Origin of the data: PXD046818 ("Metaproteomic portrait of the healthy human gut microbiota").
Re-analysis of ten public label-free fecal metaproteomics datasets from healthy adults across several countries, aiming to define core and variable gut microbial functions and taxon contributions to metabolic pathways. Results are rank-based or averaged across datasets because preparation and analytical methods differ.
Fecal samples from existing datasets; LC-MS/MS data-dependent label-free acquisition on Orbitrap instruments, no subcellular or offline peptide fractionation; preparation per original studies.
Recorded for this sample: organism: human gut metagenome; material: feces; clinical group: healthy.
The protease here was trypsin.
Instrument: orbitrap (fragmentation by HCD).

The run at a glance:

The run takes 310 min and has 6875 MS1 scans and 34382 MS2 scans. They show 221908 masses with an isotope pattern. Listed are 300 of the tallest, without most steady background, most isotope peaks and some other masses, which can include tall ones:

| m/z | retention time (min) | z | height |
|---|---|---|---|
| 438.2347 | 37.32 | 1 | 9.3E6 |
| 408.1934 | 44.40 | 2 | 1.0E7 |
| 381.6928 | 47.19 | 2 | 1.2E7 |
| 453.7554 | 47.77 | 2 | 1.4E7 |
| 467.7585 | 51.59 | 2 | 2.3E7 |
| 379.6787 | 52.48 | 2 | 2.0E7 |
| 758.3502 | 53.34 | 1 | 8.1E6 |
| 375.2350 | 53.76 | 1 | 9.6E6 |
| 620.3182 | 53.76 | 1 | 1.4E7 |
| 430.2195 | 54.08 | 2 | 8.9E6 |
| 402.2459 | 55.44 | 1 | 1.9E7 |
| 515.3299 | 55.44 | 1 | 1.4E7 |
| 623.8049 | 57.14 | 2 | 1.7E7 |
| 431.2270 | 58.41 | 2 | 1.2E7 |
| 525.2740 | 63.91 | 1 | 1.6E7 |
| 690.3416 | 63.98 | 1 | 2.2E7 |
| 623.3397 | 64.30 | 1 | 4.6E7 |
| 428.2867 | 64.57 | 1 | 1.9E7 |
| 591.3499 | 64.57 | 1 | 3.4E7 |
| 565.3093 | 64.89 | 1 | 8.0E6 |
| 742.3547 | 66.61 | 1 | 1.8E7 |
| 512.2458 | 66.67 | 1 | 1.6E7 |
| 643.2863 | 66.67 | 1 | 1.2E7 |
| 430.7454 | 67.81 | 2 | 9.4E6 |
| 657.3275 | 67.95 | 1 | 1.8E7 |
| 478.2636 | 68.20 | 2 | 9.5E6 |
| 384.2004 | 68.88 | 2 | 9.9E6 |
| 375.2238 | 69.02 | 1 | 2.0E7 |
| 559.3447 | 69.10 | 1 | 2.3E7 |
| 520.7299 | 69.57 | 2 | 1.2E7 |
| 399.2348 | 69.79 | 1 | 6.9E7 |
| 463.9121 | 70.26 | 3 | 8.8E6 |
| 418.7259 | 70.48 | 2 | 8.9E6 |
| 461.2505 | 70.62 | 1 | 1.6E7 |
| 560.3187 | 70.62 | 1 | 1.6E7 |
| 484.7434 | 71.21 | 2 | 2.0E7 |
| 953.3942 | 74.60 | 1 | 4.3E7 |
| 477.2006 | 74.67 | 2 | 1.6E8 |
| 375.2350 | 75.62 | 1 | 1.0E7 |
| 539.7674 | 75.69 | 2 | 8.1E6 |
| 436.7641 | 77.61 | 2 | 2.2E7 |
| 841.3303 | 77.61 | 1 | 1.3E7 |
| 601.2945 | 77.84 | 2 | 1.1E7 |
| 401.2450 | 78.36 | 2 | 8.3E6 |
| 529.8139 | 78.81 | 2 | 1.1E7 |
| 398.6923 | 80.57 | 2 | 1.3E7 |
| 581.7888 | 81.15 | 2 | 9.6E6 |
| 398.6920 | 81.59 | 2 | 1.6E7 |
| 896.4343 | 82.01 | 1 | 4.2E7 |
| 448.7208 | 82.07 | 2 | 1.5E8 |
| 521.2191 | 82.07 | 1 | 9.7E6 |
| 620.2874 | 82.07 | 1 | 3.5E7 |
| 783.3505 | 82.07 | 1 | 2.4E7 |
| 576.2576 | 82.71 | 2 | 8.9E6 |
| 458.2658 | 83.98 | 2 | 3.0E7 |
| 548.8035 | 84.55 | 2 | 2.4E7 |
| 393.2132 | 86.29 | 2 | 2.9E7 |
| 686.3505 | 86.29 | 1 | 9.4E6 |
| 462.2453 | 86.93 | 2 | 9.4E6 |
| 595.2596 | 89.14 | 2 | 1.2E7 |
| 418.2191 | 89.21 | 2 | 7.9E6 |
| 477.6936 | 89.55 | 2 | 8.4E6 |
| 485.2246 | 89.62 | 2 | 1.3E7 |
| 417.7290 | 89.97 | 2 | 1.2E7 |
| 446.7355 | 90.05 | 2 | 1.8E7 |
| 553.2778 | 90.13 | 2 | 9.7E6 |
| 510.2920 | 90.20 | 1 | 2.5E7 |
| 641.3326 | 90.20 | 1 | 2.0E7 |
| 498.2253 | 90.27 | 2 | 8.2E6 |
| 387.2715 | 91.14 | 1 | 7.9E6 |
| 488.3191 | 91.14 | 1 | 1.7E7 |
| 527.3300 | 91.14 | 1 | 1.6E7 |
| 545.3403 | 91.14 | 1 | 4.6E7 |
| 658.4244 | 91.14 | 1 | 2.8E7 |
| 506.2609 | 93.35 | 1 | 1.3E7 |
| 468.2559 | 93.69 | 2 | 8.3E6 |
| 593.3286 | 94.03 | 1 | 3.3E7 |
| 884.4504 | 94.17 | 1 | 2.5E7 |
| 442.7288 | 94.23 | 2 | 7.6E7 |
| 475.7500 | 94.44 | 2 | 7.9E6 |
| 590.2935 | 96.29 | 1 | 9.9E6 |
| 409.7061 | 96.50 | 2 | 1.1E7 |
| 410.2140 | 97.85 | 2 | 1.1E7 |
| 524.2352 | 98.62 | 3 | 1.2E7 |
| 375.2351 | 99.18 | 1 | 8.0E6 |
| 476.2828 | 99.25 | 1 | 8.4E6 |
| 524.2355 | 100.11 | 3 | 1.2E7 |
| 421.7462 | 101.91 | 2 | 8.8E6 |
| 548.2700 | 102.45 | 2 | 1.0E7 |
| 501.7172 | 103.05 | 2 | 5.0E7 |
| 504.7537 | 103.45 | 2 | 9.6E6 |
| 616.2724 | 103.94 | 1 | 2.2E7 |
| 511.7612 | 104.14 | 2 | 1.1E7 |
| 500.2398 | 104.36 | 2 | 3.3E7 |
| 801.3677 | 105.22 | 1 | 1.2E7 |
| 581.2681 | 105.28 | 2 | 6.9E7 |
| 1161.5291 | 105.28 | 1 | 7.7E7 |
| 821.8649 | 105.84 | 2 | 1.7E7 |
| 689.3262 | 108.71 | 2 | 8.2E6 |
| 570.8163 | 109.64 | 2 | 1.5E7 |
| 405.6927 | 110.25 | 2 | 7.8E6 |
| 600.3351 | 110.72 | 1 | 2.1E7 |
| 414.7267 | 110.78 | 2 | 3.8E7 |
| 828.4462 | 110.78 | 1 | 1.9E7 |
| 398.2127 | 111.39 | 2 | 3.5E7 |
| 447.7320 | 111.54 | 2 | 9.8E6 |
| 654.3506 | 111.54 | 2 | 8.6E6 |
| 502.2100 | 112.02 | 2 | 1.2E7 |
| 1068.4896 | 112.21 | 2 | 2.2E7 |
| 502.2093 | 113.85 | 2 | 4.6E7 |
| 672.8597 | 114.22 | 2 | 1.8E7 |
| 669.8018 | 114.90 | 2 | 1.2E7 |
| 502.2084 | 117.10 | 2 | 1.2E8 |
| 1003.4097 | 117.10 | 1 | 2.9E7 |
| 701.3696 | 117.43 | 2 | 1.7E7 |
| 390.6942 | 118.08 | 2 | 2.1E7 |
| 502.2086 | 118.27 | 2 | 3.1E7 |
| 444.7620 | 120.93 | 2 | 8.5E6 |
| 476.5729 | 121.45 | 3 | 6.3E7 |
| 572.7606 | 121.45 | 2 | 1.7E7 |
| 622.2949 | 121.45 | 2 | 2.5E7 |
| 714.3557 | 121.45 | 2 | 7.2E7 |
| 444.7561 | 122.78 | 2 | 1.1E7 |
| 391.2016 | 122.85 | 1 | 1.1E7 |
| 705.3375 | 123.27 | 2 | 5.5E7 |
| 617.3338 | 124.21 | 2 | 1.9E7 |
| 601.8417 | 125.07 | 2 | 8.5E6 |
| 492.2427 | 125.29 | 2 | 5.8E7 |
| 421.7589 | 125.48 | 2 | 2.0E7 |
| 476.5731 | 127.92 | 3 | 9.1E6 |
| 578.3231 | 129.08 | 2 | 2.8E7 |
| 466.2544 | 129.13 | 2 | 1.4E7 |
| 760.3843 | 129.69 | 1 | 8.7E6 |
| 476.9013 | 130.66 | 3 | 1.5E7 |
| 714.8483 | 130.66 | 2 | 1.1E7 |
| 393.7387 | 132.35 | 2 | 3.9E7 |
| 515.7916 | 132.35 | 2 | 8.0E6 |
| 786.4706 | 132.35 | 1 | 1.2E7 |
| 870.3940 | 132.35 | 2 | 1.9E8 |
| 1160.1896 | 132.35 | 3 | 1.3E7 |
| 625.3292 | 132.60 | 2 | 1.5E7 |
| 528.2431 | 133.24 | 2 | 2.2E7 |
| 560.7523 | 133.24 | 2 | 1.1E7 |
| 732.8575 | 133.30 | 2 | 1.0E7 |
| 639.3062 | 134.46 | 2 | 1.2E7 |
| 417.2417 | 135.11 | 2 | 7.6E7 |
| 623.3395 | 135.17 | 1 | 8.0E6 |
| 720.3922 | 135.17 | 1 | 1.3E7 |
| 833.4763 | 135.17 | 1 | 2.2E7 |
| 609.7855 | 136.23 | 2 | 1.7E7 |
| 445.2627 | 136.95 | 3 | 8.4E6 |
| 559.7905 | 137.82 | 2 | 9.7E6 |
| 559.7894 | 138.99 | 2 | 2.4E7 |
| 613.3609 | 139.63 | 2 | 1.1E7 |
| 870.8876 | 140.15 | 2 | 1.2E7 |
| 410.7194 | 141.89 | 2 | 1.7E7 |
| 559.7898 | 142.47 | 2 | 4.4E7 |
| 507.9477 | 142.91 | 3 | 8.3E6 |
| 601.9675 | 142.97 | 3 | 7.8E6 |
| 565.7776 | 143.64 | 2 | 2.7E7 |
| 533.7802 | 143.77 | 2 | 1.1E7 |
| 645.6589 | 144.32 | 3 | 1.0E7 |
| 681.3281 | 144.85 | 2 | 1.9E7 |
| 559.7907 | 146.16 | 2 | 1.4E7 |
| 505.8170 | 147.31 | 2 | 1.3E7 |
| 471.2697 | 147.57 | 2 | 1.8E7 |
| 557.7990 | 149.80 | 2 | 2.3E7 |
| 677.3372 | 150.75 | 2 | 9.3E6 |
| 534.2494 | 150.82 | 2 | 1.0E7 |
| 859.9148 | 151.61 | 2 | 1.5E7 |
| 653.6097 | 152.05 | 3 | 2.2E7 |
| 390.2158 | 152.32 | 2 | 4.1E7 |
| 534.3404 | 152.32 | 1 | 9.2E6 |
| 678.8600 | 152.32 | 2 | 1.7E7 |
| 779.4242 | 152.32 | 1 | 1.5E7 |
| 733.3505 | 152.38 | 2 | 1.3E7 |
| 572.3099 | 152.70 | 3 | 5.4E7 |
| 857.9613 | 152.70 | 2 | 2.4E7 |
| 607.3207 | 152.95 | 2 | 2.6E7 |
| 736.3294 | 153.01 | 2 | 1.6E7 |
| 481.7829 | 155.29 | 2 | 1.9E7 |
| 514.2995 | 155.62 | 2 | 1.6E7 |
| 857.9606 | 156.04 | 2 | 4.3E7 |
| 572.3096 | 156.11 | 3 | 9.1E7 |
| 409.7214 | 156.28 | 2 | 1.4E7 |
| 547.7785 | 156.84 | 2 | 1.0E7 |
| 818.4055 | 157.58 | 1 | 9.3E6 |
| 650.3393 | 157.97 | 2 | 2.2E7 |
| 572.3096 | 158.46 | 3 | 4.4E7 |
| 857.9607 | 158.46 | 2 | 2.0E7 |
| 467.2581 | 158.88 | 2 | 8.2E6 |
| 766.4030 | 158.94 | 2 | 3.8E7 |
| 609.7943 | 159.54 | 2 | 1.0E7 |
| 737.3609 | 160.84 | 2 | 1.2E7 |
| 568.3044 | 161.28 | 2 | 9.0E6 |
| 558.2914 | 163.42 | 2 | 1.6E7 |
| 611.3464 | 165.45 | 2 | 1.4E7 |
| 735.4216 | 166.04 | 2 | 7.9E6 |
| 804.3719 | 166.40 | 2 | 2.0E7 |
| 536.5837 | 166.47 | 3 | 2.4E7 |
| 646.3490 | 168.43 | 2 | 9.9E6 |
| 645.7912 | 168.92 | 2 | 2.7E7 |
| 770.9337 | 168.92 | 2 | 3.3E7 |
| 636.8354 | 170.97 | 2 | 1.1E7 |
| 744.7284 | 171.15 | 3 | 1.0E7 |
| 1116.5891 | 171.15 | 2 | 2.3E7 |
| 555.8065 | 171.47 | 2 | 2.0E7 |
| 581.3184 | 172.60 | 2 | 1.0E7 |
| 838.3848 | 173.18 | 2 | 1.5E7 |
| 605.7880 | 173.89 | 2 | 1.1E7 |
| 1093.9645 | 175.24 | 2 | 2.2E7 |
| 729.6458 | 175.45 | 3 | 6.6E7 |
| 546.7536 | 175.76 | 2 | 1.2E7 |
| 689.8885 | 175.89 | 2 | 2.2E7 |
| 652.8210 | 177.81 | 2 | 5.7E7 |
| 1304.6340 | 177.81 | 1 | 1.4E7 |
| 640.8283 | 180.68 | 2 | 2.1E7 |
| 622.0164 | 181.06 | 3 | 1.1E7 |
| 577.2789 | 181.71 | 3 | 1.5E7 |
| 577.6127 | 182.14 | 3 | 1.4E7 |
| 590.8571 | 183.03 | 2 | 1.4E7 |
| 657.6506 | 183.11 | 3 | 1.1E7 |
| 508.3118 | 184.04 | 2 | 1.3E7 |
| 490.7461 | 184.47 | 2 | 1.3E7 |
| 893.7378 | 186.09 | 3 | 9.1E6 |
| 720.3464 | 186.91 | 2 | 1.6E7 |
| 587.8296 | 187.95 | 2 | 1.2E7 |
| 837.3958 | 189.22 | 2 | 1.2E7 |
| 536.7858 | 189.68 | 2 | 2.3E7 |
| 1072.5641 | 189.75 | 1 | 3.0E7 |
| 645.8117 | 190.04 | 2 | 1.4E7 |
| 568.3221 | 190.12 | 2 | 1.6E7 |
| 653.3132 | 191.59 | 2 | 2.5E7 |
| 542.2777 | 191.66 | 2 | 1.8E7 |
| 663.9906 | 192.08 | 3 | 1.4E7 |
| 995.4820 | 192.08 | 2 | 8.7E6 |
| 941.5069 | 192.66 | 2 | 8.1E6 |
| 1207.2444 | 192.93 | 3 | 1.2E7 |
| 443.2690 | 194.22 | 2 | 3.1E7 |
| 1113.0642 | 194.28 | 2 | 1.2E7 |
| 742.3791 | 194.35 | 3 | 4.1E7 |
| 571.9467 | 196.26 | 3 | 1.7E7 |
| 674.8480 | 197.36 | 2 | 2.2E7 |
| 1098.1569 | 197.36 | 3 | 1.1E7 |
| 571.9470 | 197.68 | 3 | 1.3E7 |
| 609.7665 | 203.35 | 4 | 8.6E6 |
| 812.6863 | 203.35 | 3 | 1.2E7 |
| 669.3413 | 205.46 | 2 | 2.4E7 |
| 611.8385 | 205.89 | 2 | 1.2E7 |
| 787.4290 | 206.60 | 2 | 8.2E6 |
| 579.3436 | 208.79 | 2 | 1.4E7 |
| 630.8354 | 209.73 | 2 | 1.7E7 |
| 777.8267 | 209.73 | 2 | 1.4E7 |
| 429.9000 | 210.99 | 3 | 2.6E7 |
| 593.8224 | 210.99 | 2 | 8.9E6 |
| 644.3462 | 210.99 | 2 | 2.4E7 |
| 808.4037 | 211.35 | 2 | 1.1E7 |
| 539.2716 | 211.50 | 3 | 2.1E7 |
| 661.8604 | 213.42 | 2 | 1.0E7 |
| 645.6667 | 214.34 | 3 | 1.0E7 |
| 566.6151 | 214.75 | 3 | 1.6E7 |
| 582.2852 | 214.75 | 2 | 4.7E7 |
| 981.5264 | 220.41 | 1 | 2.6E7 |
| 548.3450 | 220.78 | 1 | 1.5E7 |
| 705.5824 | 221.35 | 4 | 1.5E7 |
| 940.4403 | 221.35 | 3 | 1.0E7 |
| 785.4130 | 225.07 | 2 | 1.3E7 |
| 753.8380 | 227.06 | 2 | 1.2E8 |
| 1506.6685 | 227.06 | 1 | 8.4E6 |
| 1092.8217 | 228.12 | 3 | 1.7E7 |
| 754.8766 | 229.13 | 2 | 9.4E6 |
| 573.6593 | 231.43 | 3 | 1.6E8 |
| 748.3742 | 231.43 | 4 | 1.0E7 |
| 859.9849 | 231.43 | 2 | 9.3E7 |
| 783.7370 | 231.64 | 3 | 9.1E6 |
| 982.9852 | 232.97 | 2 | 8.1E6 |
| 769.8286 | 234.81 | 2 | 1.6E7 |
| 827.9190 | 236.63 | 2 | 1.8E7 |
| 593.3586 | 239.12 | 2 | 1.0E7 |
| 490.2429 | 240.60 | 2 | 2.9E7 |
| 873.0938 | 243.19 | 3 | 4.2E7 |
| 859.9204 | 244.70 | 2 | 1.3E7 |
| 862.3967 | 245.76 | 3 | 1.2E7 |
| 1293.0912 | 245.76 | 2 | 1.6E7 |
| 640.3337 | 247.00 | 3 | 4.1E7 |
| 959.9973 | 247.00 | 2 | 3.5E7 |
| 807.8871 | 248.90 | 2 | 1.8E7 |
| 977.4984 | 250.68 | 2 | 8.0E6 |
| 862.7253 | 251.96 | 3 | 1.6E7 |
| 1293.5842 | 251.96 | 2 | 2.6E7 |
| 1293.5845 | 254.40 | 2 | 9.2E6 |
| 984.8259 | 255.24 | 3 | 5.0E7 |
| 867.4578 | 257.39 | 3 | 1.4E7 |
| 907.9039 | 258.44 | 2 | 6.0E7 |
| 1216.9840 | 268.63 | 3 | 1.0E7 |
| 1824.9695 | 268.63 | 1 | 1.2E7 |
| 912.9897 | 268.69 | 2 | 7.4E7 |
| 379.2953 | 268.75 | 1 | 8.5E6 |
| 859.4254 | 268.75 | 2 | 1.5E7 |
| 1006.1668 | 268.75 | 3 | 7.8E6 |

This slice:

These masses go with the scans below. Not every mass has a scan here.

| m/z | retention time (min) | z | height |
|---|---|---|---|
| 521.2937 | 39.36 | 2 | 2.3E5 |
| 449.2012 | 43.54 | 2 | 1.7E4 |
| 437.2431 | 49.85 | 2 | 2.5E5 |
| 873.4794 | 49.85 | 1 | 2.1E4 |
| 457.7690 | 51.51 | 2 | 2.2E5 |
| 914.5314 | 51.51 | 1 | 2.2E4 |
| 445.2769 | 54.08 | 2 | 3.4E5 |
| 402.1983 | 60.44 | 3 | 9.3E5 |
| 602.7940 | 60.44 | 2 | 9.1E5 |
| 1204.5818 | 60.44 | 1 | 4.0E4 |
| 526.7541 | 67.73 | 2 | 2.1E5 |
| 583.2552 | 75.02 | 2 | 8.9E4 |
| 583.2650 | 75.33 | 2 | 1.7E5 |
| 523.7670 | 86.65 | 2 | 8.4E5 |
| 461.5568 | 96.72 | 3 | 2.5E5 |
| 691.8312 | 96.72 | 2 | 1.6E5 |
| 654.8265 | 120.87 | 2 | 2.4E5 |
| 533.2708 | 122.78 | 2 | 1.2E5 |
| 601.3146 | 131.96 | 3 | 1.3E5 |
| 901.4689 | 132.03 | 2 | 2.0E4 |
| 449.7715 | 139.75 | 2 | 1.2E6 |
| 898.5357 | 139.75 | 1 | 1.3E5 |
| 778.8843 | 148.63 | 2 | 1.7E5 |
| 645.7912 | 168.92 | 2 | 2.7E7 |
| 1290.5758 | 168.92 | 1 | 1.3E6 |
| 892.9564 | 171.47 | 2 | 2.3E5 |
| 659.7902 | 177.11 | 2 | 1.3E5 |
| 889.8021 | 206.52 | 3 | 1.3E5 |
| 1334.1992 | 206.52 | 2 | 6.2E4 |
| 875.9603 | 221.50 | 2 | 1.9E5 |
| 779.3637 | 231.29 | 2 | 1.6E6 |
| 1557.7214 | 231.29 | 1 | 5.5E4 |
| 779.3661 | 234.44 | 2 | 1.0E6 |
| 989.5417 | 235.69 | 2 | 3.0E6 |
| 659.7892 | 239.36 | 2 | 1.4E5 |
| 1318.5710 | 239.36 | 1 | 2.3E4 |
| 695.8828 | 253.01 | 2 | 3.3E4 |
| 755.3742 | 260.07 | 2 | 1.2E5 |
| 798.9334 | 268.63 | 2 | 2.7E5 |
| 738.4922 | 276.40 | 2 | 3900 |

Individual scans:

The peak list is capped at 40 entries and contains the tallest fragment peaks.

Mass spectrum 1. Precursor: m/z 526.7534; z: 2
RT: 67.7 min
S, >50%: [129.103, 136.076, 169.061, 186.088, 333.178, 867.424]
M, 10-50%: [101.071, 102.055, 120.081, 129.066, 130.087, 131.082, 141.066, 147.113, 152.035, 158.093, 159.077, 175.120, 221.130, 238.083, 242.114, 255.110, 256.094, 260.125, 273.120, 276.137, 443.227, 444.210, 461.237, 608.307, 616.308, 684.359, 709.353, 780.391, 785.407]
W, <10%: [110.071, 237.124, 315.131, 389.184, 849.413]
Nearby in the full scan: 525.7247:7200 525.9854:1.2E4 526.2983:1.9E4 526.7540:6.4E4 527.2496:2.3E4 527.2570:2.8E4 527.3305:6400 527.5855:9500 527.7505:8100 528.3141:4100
Fragment assignments: -
Plausible peptides: no peptide assigned

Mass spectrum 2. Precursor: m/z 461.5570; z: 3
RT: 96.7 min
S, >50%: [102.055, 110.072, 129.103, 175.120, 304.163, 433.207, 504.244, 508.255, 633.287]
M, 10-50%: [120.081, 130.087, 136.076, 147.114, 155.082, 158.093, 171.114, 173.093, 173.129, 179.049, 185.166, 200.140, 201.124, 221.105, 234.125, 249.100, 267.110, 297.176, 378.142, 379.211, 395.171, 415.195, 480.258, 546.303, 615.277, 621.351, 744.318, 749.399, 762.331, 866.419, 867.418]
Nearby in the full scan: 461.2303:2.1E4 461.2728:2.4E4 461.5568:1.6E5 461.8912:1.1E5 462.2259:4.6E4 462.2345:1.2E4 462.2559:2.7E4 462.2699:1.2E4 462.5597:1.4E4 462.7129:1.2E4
Fragment assignments: 175.12 y(1), 304.16 y(2), 433.21 y(3), 504.24 y(4), 633.29 y(5), 762.33 y(6), 379.21 b(3), 508.26 b(4), 158.09 y(1)-17, 415.20 y(3)-18, 615.28 y(5)-18, 744.32 y(6)-18, 480.26 a(4), 249.10 internal HE-18, 267.11 internal HE, 395.17 internal QHE, 102.06 imm(E), 110.07 imm(H)
Plausible peptides:
1. LQHELEEAEER (confidence 50%)
2. IQHELEEAEER (confidence 50%)
Mass alone cannot separate the I and L versions.

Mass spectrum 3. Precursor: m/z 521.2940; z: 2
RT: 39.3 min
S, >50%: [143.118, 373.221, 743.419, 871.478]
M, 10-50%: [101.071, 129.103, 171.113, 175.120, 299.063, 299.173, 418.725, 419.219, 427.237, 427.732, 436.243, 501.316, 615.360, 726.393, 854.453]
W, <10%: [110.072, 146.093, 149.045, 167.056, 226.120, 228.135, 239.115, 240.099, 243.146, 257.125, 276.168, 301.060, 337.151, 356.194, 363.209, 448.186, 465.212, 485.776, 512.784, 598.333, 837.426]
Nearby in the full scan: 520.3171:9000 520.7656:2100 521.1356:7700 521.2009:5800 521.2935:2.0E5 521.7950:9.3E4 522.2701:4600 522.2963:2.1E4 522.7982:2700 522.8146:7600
Fragment assignments: 175.12 y(1), 276.17 y(2), 373.22 y(3), 501.32 y(4), 615.36 y(5), 743.42 y(6), 871.48 y(7), 436.24 y(7)^2+, 485.78 y(8)^2+, 171.11 b(2), 299.17 b(3), 356.19 y(3)-17, 598.33 y(5)-17, 726.39 y(6)-17, 363.21 y(6)-18^2+, 854.45 y(7)-17, 427.73 y(7)-17^2+, 143.12 a(2), 512.78 parent-17^2+, 228.14 internal VQ, 243.15 internal NK, 257.13 internal QQ, 101.07 imm(Q)
Plausible peptides:
1. AVQQNKPTR (confidence 99%)

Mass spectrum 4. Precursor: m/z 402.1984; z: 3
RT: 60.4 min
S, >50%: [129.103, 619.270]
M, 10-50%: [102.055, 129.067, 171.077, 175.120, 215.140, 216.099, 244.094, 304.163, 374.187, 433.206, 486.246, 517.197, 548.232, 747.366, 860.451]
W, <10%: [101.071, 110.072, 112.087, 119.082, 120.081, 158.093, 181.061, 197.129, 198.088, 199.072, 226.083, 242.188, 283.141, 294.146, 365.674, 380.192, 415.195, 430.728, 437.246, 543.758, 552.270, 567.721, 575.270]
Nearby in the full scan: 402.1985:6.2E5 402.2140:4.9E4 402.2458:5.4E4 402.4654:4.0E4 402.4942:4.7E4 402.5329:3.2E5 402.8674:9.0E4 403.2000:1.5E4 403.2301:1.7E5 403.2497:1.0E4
Fragment assignments: 175.12 y(1), 304.16 y(2), 433.21 y(3), 548.23 y(4), 619.27 y(5), 747.37 y(6), 374.19 y(6)^2+, 860.45 y(7), 430.73 y(7)^2+, 552.27 y(9)^2+, 216.10 b(2), 158.09 y(1)-17, 415.20 y(3)-18, 365.67 y(6)-17^2+, 486.25 y(8)-18^2+, 543.76 y(9)-17^2+, 198.09 b(2)-18, 199.07 b(2)-17, 226.08 internal NE-18, 242.19 internal LK, 244.09 internal NE, 102.06 imm(E), 112.09 imm(R-17)
Plausible peptides:
1. TNELKADEER (confidence 99%)

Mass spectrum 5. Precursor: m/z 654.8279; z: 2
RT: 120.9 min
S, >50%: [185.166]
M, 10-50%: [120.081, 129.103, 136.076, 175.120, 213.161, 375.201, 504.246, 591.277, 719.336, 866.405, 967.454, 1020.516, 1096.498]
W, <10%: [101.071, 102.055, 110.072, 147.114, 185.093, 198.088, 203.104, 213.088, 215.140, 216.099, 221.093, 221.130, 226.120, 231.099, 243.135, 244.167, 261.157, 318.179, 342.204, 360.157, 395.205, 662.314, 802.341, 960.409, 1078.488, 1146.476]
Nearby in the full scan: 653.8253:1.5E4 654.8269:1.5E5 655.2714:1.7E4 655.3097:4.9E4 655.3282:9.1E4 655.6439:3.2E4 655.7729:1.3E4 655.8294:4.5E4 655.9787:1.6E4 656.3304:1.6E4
Fragment assignments: 147.11 y(1), 261.16 y(2), 318.18 y(3), 375.20 y(4), 504.25 y(5), 591.28 y(6), 662.31 y(7), 719.34 y(8), 866.41 y(9), 967.45 y(10), 1096.50 y(11), 213.16 b(2), 342.20 b(3), 129.10 y(1)-18, 1078.49 y(11)-18, 185.17 a(2), 198.09 internal GAS-18, 203.10 internal ET-28, 213.09 internal ET-18, 215.14 internal IE-28, 216.10 internal GAS, 231.10 internal ET, 243.14 internal IE, 102.06 imm(E), 120.08 imm(F)
Plausible peptides:
1. VIETFGASEGGNK (confidence 99%)

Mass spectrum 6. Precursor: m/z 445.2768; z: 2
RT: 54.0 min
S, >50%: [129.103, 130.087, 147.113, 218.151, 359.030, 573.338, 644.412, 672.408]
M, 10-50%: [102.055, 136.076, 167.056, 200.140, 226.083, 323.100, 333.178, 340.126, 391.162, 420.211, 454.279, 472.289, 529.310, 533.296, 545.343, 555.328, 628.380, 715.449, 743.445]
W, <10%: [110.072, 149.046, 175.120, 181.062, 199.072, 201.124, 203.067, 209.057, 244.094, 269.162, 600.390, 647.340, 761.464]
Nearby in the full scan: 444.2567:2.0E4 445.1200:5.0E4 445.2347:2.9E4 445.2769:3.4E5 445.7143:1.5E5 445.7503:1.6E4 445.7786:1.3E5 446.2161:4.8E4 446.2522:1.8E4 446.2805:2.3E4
Fragment assignments: 147.11 y(1), 218.15 y(2), 472.29 b(4), 573.34 b(5), 672.41 b(6), 743.45 b(7), 129.10 y(1)-18, 130.09 y(1)-17, 200.14 y(2)-18, 201.12 y(2)-17, 454.28 b(4)-18, 555.33 b(5)-18, 545.34 a(5), 644.41 a(6), 715.45 a(7)
Plausible peptides:
1. RITTTVAK (confidence 99%)

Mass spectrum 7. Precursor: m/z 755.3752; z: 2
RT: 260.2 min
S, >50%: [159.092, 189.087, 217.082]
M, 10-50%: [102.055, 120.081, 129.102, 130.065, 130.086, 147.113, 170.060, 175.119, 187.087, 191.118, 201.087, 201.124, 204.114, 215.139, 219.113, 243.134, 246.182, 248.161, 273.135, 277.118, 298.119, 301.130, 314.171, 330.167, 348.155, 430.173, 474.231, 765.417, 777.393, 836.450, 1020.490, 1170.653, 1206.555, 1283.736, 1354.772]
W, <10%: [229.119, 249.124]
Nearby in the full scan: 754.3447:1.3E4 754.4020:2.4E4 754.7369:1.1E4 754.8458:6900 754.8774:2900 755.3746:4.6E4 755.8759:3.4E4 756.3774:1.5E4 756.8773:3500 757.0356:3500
Fragment assignments: 147.11 y(1), 248.16 y(2), 765.42 y(7), 836.45 y(8), 430.17 b(3), 129.10 y(1)-18, 130.09 y(1)-17, 298.12 b(2)-17, 330.17 internal EVT, 102.06 imm(E), 120.08 imm(F), 159.09 imm(W)
Plausible peptides:
1. WQDMLAFAAEVTK (confidence 90%)

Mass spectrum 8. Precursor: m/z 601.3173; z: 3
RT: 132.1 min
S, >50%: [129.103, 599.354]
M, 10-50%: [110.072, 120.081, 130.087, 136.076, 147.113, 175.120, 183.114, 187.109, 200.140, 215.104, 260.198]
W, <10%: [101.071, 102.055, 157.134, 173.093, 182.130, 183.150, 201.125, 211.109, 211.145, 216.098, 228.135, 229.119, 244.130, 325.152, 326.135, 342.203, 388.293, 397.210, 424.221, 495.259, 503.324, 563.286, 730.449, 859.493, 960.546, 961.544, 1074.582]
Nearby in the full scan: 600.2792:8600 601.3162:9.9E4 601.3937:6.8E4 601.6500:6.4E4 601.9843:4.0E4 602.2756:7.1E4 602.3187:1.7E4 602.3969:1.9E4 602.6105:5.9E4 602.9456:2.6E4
Fragment assignments: 147.11 y(1), 260.20 y(2), 388.29 y(3), 503.32 y(4), 730.45 y(6), 859.49 y(7), 960.55 y(8), 1074.58 y(9), 228.14 b(2), 129.10 y(1)-18, 130.09 y(1)-17, 211.11 b(2)-17, 325.15 b(3)-18, 326.14 b(3)-17, 424.22 b(4)-18, 495.26 b(5)-18, 101.07 a(1), 200.14 a(2), 102.06 imm(E)
Plausible peptides:
1. QVDVATNNTENLDKLK (confidence 99%)

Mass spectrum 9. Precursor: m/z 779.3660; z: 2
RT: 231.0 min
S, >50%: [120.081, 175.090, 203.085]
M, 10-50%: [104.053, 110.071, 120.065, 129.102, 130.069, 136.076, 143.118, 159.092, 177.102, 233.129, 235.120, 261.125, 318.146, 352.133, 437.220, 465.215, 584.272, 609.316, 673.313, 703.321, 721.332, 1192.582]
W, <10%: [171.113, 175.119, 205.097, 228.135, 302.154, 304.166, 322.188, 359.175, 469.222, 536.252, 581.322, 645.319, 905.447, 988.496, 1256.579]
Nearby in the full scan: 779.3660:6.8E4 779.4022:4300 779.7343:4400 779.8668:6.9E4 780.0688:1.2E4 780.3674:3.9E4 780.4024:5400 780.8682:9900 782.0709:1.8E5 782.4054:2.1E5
Fragment assignments: 120.07 y(1), 584.27 y(5), 721.33 y(6), 905.45 y(8), 1256.58 y(11), 203.09 b(2), 302.15 b(3), 359.18 b(4), 703.32 y(6)-18, 988.50 y(9)-64, 1192.58 y(11)-64, 175.09 a(2), 143.12 internal AV-28, 171.11 internal AV, 177.10 internal GF-28, 205.10 internal GF, 228.14 internal AVG, 235.12 internal HP, 261.13 internal M[Oxidation]L, 304.17 internal VGF, 318.15 internal PYG, 322.19 internal LAH, 352.13 internal GFM[Oxidation], 465.22 internal GFM[Oxidation]L, 469.22 internal M[Oxidation]LAH, 104.05 imm(M), 110.07 imm(H), 120.08 imm(F), 136.08 imm(Y)
Plausible peptides:
1. MAVGFM[Oxidation]LAHPYGFT (confidence 99%)

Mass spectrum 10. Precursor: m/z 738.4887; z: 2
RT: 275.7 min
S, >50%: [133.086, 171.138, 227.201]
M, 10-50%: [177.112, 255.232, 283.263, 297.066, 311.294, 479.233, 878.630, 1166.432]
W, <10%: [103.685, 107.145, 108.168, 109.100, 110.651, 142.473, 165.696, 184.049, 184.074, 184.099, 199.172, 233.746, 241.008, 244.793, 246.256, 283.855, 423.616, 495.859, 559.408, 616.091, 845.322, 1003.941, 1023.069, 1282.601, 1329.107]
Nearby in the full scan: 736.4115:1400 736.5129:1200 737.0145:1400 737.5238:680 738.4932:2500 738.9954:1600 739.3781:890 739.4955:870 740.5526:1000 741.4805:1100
Fragment assignments: -
Plausible peptides: no reliable match

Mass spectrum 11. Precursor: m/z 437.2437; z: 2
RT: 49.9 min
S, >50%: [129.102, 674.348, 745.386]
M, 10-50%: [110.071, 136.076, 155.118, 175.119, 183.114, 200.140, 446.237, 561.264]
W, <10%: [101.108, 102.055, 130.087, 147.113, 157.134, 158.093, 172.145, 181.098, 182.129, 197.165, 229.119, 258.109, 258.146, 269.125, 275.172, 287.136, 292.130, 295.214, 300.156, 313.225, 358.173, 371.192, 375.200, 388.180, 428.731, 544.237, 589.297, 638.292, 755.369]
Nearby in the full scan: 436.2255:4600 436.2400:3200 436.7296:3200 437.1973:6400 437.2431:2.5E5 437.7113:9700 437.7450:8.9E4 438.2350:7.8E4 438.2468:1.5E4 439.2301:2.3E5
Fragment assignments: 175.12 y(1), 375.20 y(3), 446.24 y(4), 561.26 y(5), 674.35 y(6), 745.39 y(7), 200.14 b(2), 313.23 b(3), 158.09 y(1)-17, 287.14 y(2)-17, 358.17 y(3)-17, 544.24 y(5)-17, 182.13 b(2)-18, 183.11 b(2)-17, 295.21 b(3)-18, 101.11 a(1), 172.15 a(2), 428.73 parent-17^2+, 229.12 internal ID, 258.11 internal DAA, 300.16 internal AID, 371.19 internal AIDA, 102.06 imm(E)
Plausible peptides:
1. KAIDAAER (confidence 99%)

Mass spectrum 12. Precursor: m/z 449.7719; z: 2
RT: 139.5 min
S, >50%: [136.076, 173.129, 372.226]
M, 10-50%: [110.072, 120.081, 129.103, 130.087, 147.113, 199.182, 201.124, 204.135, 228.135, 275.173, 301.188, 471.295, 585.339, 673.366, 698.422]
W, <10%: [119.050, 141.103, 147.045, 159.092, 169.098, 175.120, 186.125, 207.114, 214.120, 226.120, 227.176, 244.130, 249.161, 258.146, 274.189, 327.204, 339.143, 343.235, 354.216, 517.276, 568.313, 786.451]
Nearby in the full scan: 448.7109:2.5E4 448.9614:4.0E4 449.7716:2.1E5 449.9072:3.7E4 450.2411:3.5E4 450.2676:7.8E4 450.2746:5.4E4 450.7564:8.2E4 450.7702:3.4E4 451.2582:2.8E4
Fragment assignments: 147.11 y(1), 204.14 y(2), 275.17 y(3), 372.23 y(4), 471.30 y(5), 585.34 y(6), 698.42 y(7), 201.12 b(2), 129.10 y(1)-18, 130.09 y(1)-17, 186.13 y(2)-18, 258.15 y(3)-17, 354.22 y(4)-18, 568.31 y(6)-17, 173.13 a(2), 141.10 internal PA-28, 169.10 internal PA, 199.18 internal LL-28, 214.12 internal NV, 226.12 internal PAG, 227.18 internal LL, 228.14 internal LN, 327.20 internal LNV
Plausible peptides:
1. SLLNVPAGK (confidence 99%)

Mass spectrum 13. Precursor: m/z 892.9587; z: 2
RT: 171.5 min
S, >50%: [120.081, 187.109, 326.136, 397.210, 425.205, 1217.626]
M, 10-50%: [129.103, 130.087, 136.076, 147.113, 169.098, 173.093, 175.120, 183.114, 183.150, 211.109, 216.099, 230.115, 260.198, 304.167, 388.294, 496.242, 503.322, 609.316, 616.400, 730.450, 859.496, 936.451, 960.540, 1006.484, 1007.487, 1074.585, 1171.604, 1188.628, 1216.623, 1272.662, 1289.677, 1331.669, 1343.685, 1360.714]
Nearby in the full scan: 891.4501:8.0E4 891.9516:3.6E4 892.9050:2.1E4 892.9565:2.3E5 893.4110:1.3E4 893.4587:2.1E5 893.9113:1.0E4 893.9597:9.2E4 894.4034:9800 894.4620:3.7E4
Compared with scan 8, the neutral mass is about 17.03 Da lighter. The peaks in common include scan 8's y(1), y(2), y(3), y(4), y(6), y(7), y(8) and y(9). Shifted by that mass: scan 8's b(2) to 211.11.
Fragment assignments: 147.11 y(1), 260.20 y(2), 388.29 y(3), 503.32 y(4), 616.40 y(5), 730.45 y(6), 859.50 y(7), 960.54 y(8), 1074.59 y(9), 1188.63 y(10), 1289.68 y(11), 1360.71 y(12), 211.11 b(2), 326.14 b(3), 425.21 b(4), 496.24 b(5), 129.10 y(1)-18, 130.09 y(1)-17, 1171.60 y(10)-17, 1343.69 y(12)-17, 183.11 a(2), 397.21 a(4), 173.09 internal AT, 216.10 internal TN
Plausible peptides:
1. [Gln->pyro-Glu]-QVDVATNNTENLDKLK (confidence 99%)

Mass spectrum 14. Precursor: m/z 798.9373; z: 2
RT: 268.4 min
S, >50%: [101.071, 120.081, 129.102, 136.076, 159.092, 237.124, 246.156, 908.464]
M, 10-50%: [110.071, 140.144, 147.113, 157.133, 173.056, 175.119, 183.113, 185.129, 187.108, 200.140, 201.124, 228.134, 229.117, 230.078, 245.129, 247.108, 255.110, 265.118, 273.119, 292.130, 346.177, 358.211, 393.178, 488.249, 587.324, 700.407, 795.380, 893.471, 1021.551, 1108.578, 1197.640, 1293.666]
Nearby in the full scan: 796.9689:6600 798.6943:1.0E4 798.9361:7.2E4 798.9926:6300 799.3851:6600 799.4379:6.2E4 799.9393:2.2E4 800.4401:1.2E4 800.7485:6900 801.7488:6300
Fragment assignments: 147.11 y(1), 893.47 y(8), 265.12 b(2), 393.18 b(3), 129.10 y(1)-18, 247.11 b(2)-18, 237.12 a(2), 101.07 imm(Q), 136.08 imm(Y)
Plausible peptides:
1. TYQVVLGEYNLAVK (confidence 50%)

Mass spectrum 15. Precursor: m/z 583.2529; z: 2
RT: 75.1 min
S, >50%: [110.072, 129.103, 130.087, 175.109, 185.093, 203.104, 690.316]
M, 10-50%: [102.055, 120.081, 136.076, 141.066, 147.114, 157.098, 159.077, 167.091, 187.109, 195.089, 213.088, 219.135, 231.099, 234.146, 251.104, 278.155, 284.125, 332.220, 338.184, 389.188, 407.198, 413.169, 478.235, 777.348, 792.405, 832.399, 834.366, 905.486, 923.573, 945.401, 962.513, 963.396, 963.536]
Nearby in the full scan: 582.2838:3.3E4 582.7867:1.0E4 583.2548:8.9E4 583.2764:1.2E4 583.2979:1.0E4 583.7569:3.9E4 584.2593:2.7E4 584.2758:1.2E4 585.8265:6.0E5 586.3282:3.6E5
Fragment assignments: 147.11 y(1), 278.16 y(2), 407.20 y(3), 478.24 y(4), 690.32 y(6), 777.35 y(7), 834.37 y(8), 203.10 b(2), 129.10 y(1)-18, 130.09 y(1)-17, 389.19 y(3)-18, 945.40 y(9)-18, 185.09 b(2)-18, 175.11 a(2), 213.09 internal PD, 231.10 internal TE, 284.13 internal PDA, 413.17 internal PDAE, 102.06 imm(E)
Plausible peptides:
1. TTEGSPDAEMK (confidence 99%)

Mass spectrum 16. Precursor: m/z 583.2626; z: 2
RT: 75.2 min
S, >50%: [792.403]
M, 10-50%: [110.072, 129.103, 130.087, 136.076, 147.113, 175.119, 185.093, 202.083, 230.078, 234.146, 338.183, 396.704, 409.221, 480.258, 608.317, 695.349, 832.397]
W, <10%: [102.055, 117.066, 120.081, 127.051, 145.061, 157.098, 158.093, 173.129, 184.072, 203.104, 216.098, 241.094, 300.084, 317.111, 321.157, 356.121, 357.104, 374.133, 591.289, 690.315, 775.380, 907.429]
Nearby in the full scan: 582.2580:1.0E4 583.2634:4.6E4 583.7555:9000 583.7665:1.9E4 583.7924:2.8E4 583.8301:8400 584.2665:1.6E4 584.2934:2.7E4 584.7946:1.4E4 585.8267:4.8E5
Same precursor as scan 15 and at about the same time. The peaks in common include that scan's b(2), y(1) and y(6).
Fragment assignments: 147.11 y(1), 690.32 y(6), 203.10 b(2), 129.10 y(1)-18, 130.09 y(1)-17, 185.09 b(2)-18, 102.06 imm(E)
Plausible peptides:
1. TTEGSPDAEMK (confidence 70%)
2. SNGSNALDMEK (confidence 5%)
More than one peptide fits the precursor and some of the fragments.

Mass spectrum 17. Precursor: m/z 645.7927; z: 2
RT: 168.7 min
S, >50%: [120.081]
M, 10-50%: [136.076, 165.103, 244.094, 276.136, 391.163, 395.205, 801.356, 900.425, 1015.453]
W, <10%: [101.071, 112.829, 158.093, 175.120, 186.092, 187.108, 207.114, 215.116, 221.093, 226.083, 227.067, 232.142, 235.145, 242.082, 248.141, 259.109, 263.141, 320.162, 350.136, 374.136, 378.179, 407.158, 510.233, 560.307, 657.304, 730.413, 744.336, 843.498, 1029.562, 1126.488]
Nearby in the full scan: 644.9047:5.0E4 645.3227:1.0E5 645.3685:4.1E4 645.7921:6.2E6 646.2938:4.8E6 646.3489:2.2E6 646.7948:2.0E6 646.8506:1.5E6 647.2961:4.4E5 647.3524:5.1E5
Fragment assignments: 175.12 y(1), 232.14 y(2), 395.21 y(3), 510.23 y(4), 657.30 y(5), 744.34 y(6), 801.36 y(7), 900.43 y(8), 1015.45 y(9), 276.14 b(2), 391.16 b(3), 158.09 y(1)-17, 215.12 y(2)-17, 378.18 y(3)-17, 1126.49 y(10)-17, 259.11 b(2)-17, 374.14 b(3)-17, 248.14 a(2), 221.09 internal YG, 244.09 internal QD, 350.14 internal SFD, 407.16 internal GSFD, 101.07 imm(Q), 120.08 imm(F), 136.08 imm(Y)
Plausible peptides:
1. FQDVGSFDYGR (confidence 99%)

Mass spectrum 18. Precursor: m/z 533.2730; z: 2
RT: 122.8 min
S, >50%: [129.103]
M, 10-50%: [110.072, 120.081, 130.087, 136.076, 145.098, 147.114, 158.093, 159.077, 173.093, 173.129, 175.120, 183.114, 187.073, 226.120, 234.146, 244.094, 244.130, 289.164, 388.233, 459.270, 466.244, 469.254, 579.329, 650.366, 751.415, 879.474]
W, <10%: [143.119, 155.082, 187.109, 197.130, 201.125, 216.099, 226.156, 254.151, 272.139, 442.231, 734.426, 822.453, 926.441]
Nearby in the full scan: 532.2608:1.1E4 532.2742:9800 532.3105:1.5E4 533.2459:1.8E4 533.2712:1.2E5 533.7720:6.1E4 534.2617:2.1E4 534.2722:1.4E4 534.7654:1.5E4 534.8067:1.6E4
Fragment assignments: 175.12 y(1), 466.24 y(4), 579.33 y(5), 650.37 y(6), 751.42 y(7), 822.45 y(8), 879.47 y(9), 187.07 b(2), 244.09 b(3), 158.09 y(1)-17, 159.08 a(2), 216.10 a(3), 145.10 internal AT-28, 155.08 internal AT-18, 173.09 internal AT, 226.12 internal ATA-18, 244.13 internal ATA, 136.08 imm(Y)
Plausible peptides:
1. DAGATAIYGAR (confidence 99%)

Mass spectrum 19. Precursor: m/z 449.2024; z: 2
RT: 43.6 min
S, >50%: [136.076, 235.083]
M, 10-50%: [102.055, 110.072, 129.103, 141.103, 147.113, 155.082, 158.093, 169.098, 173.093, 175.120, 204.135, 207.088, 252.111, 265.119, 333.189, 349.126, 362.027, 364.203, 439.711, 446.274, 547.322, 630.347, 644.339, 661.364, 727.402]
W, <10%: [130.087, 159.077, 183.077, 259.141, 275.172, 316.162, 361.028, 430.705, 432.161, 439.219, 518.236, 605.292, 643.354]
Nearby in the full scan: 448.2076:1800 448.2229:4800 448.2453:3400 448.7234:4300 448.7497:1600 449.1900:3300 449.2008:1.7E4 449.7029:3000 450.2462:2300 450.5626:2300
Fragment assignments: -
Plausible peptides: no peptide assigned

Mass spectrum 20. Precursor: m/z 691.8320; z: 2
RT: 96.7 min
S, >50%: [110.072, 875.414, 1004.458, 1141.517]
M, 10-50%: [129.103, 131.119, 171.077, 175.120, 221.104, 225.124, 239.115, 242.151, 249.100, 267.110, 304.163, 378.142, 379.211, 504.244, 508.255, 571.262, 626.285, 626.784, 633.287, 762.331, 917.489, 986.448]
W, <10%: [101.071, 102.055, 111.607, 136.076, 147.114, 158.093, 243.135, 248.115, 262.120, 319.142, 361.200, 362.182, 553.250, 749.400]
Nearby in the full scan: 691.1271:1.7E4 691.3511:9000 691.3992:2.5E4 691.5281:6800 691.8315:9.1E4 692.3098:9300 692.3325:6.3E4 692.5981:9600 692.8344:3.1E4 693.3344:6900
Fragment assignments: 175.12 y(1), 304.16 y(2), 504.24 y(4), 633.29 y(5), 762.33 y(6), 875.41 y(7), 1004.46 y(8), 1141.52 y(9), 571.26 y(9)^2+, 242.15 b(2), 379.21 b(3), 508.26 b(4), 158.09 y(1)-17, 986.45 y(8)-18, 626.29 y(10)-18^2+, 626.78 y(10)-17^2+, 225.12 b(2)-17, 361.20 b(3)-18, 362.18 b(3)-17, 239.12 internal HE-28, 243.14 internal EL, 249.10 internal HE-18, 267.11 internal HE, 101.07 imm(Q), 102.06 imm(E), 110.07 imm(H)
Plausible peptides:
1. LQHELEEAEER (confidence 50%)
2. IQHELEEAEER (confidence 50%)
Mass alone cannot separate the I and L versions.

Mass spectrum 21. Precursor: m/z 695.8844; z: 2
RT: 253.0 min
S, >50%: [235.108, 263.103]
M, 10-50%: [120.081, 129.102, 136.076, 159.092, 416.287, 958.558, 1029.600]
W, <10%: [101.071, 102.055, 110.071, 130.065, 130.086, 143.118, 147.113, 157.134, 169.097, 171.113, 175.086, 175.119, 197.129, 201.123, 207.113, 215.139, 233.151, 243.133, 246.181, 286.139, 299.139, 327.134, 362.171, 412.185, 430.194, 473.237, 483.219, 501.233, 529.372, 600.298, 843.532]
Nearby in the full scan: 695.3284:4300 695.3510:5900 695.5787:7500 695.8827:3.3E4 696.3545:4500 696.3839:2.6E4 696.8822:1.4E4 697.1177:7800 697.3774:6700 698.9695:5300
Fragment assignments: 147.11 y(1), 246.18 y(2), 416.29 y(4), 529.37 y(5), 843.53 y(9), 958.56 y(10), 1029.60 y(11), 263.10 b(2), 362.17 b(3), 129.10 y(1)-18, 130.09 y(1)-17, 235.11 a(2), 143.12 internal VA-28, 171.11 internal VA, 201.12 internal SL, 286.14 internal VAD, 120.08 imm(F)
Plausible peptides:
1. DFVADGGSLIGLVK (confidence 99%)

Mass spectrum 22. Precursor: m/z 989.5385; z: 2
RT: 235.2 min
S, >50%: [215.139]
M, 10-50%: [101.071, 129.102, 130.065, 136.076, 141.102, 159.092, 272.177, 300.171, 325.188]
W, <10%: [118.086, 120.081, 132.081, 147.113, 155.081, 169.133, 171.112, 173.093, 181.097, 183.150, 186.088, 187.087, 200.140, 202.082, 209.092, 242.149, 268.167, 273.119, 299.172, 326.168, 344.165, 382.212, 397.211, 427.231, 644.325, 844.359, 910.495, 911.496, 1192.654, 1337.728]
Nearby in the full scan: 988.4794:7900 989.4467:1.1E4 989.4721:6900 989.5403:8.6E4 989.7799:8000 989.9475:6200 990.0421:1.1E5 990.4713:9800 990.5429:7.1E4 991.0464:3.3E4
Fragment assignments: 118.09 y(1), 215.14 y(2), 300.17 b(2), 1337.73 b(12), 325.19 y(3)-18, 326.17 y(3)-17, 1192.65 b(11)-17, 272.18 a(2), 155.08 internal GP, 171.11 internal GL, 186.09 internal QG, 242.15 internal LQ, 268.17 internal GPI, 273.12 internal TNG, 299.17 internal QGL, 397.21 internal PIAD, 427.23 internal LQQG, 101.07 imm(Q), 159.09 imm(W)
Plausible peptides:
1. LWTNGPIADKLQQGLQPV (confidence 60%)

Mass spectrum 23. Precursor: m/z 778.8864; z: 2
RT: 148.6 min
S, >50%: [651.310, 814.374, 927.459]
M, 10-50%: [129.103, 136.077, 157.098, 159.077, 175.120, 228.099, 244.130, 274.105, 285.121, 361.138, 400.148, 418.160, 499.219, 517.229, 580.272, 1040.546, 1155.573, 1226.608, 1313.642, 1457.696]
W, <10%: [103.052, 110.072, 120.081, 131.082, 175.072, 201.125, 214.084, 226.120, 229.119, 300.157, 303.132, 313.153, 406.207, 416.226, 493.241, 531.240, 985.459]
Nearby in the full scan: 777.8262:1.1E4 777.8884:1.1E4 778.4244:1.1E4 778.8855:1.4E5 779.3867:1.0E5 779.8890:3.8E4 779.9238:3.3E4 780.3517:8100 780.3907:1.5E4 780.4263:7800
Fragment assignments: 175.12 y(1), 406.21 y(4), 493.24 y(5), 580.27 y(6), 651.31 y(7), 814.37 y(8), 927.46 y(9), 1040.55 y(10), 1155.57 y(11), 1226.61 y(12), 1313.64 y(13), 1457.70 y(15), 157.10 b(2), 244.13 b(3), 517.23 b(6), 226.12 b(3)-18, 313.15 b(4)-18, 499.22 b(6)-18, 129.10 a(2), 131.08 internal SA-28, 159.08 internal SA, 175.07 internal SS, 201.13 internal DI-28, 229.12 internal DI, 274.11 internal SAD, 300.16 internal ADI, 303.13 internal GSSA, 361.14 internal SSAD, 136.08 imm(Y)
Plausible peptides:
1. VGSSADILYASSGSSR (confidence 99%)

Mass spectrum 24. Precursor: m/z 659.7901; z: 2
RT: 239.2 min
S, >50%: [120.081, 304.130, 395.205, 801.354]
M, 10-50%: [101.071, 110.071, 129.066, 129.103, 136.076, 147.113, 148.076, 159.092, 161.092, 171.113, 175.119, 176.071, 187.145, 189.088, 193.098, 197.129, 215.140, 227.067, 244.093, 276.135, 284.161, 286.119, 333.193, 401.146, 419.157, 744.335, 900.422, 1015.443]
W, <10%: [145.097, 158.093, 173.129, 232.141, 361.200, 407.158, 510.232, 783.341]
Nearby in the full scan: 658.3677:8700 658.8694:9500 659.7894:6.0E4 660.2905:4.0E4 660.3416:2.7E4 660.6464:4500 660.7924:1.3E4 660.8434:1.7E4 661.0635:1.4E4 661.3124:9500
Compared with scan 17, this peptide measures about 27.99 Da heavier. Recurring here: that scan's y(1), y(2), y(3), y(4), y(6), y(7), y(8) and y(9). Shifted by that mass: that scan's b(2) to 304.13, b(3) to 419.16.
Fragment assignments: 175.12 y(1), 232.14 y(2), 395.21 y(3), 510.23 y(4), 744.34 y(6), 801.35 y(7), 900.42 y(8), 1015.44 y(9), 176.07 b(1), 304.13 b(2), 419.16 b(3), 158.09 y(1)-17, 783.34 y(7)-18, 286.12 b(2)-18, 401.15 b(3)-18, 148.08 a(1), 276.14 a(2), 244.09 internal QD, 407.16 internal GSFD, 101.07 imm(Q), 120.08 imm(F), 136.08 imm(Y)
Plausible peptides:
1. [Formyl]-FQDVGSFDYGR (confidence 85%)

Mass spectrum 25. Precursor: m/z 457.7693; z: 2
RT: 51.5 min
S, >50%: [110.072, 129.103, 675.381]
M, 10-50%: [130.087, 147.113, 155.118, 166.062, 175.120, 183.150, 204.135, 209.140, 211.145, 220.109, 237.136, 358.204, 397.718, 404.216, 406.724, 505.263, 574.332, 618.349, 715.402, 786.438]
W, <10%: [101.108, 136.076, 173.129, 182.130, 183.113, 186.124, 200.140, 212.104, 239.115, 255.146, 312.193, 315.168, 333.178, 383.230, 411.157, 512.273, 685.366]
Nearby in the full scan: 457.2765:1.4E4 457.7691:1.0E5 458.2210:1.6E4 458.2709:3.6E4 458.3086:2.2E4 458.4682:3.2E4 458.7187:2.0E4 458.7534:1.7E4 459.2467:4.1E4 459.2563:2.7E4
Fragment assignments: 147.11 y(1), 204.14 y(2), 333.18 y(3), 404.22 y(4), 505.26 y(5), 618.35 y(6), 715.40 y(7), 358.20 y(7)^2+, 786.44 y(8), 200.14 b(2), 129.10 y(1)-18, 130.09 y(1)-17, 186.12 y(2)-18, 315.17 y(3)-18, 182.13 b(2)-18, 183.11 b(2)-17, 101.11 a(1), 312.19 internal PLT, 383.23 internal APLT, 512.27 internal PLTAE
Plausible peptides:
1. KAPLTAEGK (confidence 99%)

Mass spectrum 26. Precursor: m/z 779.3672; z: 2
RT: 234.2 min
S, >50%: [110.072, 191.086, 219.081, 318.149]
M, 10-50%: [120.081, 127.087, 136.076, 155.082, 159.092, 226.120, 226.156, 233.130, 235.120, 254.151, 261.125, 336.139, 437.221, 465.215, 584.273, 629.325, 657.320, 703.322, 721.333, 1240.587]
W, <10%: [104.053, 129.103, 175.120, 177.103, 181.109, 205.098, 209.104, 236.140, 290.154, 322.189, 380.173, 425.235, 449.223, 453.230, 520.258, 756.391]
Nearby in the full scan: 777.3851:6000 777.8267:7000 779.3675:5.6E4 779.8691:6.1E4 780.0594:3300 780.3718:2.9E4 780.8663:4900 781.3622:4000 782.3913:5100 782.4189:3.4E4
Fragment assignments: 584.27 y(5), 721.33 y(6), 453.23 y(8)^2+, 1240.59 y(11), 219.08 b(2), 318.15 b(3), 703.32 y(6)-18, 155.08 b(2)-64, 254.15 b(3)-64, 191.09 a(2), 290.15 a(3), 177.10 internal GF-28, 181.11 internal AH-28, 205.10 internal GF, 209.10 internal AH, 233.13 internal PY-28, 235.12 internal HP, 261.13 internal PY, 322.19 internal LAH, 336.14 internal GFM, 449.22 internal GFML, 465.22 internal PYGF, 104.05 imm(M), 110.07 imm(H), 120.08 imm(F), 136.08 imm(Y)
Plausible peptides:
1. M[Oxidation]AVGFMLAHPYGFT (confidence 65%)

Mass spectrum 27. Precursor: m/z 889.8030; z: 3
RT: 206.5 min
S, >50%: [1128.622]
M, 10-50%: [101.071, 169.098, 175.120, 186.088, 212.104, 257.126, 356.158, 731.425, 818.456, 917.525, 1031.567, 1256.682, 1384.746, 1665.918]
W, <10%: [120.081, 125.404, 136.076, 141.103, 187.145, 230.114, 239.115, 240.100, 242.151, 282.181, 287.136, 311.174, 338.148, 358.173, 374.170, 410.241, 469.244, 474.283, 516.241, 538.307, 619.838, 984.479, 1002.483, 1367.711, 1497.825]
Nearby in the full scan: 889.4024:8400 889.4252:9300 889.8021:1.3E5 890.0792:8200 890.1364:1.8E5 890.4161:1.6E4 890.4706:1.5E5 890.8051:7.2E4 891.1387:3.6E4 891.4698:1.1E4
Fragment assignments: 175.12 y(1), 474.28 y(3), 731.43 y(6), 818.46 y(7), 917.53 y(8), 1031.57 y(9), 1128.62 y(10), 1256.68 y(11), 1384.75 y(12), 1497.83 y(13), 1665.92 y(15), 186.09 b(2), 287.14 b(3), 374.17 b(4), 1002.48 b(10), 619.84 y(11)-18^2+, 1367.71 y(12)-17, 356.16 b(4)-18, 469.24 b(5)-18, 984.48 b(10)-18, 141.10 internal PA-28, 169.10 internal PA, 212.10 internal PN, 230.11 internal TQ, 242.15 internal IQ, 257.13 internal QQ, 282.18 internal PAI, 311.17 internal PNV, 358.17 internal TQQ, 410.24 internal QPAI, 101.07 imm(Q)
Plausible peptides:
1. ANTSISATQQPAIQQPNVSGTVWIR (confidence 99%)

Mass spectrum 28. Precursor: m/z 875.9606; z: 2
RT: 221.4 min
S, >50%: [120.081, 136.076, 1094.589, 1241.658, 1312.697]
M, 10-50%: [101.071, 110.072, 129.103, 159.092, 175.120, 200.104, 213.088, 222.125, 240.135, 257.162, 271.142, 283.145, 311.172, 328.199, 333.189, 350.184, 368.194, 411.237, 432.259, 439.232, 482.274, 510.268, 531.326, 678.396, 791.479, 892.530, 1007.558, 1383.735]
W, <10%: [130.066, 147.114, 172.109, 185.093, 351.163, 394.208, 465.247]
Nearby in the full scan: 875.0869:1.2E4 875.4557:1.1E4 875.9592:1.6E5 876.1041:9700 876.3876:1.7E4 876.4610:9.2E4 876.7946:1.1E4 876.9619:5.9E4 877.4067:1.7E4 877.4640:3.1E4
Fragment assignments: 175.12 y(1), 333.19 y(3), 432.26 y(4), 531.33 y(5), 678.40 y(6), 791.48 y(7), 892.53 y(8), 1007.56 y(9), 1094.59 y(10), 1241.66 y(11), 1312.70 y(12), 1383.74 y(13), 240.14 b(2), 368.19 b(3), 439.23 b(4), 510.27 b(5), 222.13 b(2)-18, 350.18 b(3)-18, 411.24 a(4), 482.27 a(5), 172.11 internal QA-28, 200.10 internal QA, 257.16 internal KQ, 271.14 internal QAA, 328.20 internal KQA, 101.07 imm(Q), 120.08 imm(F)
Plausible peptides:
1. [Gln->pyro-Glu]-QKQAAFSDTIFVVGTR (confidence 99%)

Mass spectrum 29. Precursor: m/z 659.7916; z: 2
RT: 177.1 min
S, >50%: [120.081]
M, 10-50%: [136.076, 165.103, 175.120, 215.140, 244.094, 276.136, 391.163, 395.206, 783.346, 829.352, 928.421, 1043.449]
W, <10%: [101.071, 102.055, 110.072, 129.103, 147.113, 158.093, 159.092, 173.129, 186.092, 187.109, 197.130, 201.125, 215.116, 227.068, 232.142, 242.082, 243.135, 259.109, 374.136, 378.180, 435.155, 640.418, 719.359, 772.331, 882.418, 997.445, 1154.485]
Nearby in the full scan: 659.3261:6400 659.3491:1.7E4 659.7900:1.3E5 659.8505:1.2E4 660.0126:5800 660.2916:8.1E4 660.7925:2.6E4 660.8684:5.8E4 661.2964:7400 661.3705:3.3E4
The same precursor as scan 24, but 62 min earlier. A modification may sit on another residue here, which would move the fragments between the two sites. The peaks in common include that scan's y(1), y(2) and y(3).
Fragment assignments: 175.12 y(1), 232.14 y(2), 395.21 y(3), 772.33 y(6), 829.35 y(7), 928.42 y(8), 1043.45 y(9), 276.14 b(2), 391.16 b(3), 158.09 y(1)-17, 215.12 y(2)-17, 378.18 y(3)-17, 1154.49 y(10)-17, 259.11 b(2)-17, 374.14 b(3)-17, 244.09 internal QD, 435.16 internal GS[Formyl]FD, 101.07 imm(Q), 120.08 imm(F), 136.08 imm(Y)
Plausible peptides:
1. FQDVGS[Formyl]FDYGR (confidence 85%)

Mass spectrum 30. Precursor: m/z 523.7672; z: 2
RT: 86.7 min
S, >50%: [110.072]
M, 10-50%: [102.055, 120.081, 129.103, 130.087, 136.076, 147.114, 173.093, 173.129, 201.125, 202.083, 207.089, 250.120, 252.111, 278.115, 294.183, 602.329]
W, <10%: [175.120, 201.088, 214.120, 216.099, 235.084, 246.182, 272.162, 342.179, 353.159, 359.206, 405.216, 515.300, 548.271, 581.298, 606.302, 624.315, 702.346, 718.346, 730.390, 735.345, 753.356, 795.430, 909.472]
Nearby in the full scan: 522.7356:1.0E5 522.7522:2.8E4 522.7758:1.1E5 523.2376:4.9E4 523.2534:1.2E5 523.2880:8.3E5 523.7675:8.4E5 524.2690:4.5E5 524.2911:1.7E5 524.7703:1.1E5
Fragment assignments: 147.11 y(1), 294.18 y(2), 581.30 y(5), 795.43 y(7), 909.47 y(8), 252.11 b(2), 353.16 b(3), 624.32 b(6), 753.36 b(7), 129.10 y(1)-18, 130.09 y(1)-17, 405.22 y(3)-18, 235.08 b(2)-17, 606.30 b(6)-18, 735.35 b(7)-18, 216.10 internal NT, 272.16 internal TLG, 102.06 imm(E), 110.07 imm(H), 120.08 imm(F)
Plausible peptides:
1. HNTLGTEFK (confidence 99%)

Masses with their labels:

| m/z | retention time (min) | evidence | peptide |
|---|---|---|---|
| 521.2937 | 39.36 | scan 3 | AVQQNKPTR |
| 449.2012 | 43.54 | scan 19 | unknown |
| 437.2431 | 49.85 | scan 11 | KAIDAAER |
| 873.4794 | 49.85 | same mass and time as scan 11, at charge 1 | KAIDAAER |
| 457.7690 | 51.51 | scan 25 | KAPLTAEGK |
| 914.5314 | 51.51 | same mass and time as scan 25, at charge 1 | KAPLTAEGK |
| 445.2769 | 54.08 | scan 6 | RITTTVAK |
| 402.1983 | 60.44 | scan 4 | TNELKADEER |
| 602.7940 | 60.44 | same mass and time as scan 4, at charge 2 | TNELKADEER |
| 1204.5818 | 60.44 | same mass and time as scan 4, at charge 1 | TNELKADEER |
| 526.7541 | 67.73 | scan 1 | unknown |
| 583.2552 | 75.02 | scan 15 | TTEGSPDAEMK |
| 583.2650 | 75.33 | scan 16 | TTEGSPDAEMK (uncertain) |
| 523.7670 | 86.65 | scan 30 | HNTLGTEFK |
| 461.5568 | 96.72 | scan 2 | LQHELEEAEER (I or L uncertain) |
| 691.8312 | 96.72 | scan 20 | LQHELEEAEER (I or L uncertain) |
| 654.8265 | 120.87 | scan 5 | VIETFGASEGGNK |
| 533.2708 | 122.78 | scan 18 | DAGATAIYGAR |
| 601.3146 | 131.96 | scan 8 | QVDVATNNTENLDKLK |
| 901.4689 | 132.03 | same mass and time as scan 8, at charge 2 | QVDVATNNTENLDKLK |
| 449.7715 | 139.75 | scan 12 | SLLNVPAGK |
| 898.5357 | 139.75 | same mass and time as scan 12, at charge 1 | SLLNVPAGK |
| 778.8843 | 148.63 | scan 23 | VGSSADILYASSGSSR |
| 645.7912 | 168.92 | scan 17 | FQDVGSFDYGR |
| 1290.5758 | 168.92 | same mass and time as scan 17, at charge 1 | FQDVGSFDYGR |
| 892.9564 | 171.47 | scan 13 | [Gln->pyro-Glu]-QVDVATNNTENLDKLK |
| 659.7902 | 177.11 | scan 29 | FQDVGS[Formyl]FDYGR |
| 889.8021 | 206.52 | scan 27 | ANTSISATQQPAIQQPNVSGTVWIR |
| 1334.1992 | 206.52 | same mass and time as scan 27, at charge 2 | ANTSISATQQPAIQQPNVSGTVWIR |
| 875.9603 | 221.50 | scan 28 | [Gln->pyro-Glu]-QKQAAFSDTIFVVGTR |
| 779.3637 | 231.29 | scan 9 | MAVGFM[Oxidation]LAHPYGFT |
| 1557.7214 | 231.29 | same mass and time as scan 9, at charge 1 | MAVGFM[Oxidation]LAHPYGFT |
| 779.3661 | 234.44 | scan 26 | M[Oxidation]AVGFMLAHPYGFT (uncertain) |
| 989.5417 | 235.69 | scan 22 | LWTNGPIADKLQQGLQPV (uncertain) |
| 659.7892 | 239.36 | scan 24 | [Formyl]-FQDVGSFDYGR |
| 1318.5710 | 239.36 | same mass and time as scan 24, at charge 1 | [Formyl]-FQDVGSFDYGR |
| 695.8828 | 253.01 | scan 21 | DFVADGGSLIGLVK |
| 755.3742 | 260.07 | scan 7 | WQDMLAFAAEVTK |
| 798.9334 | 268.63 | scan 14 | TYQVVLGEYNLAVK (uncertain) |
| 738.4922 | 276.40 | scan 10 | unknown |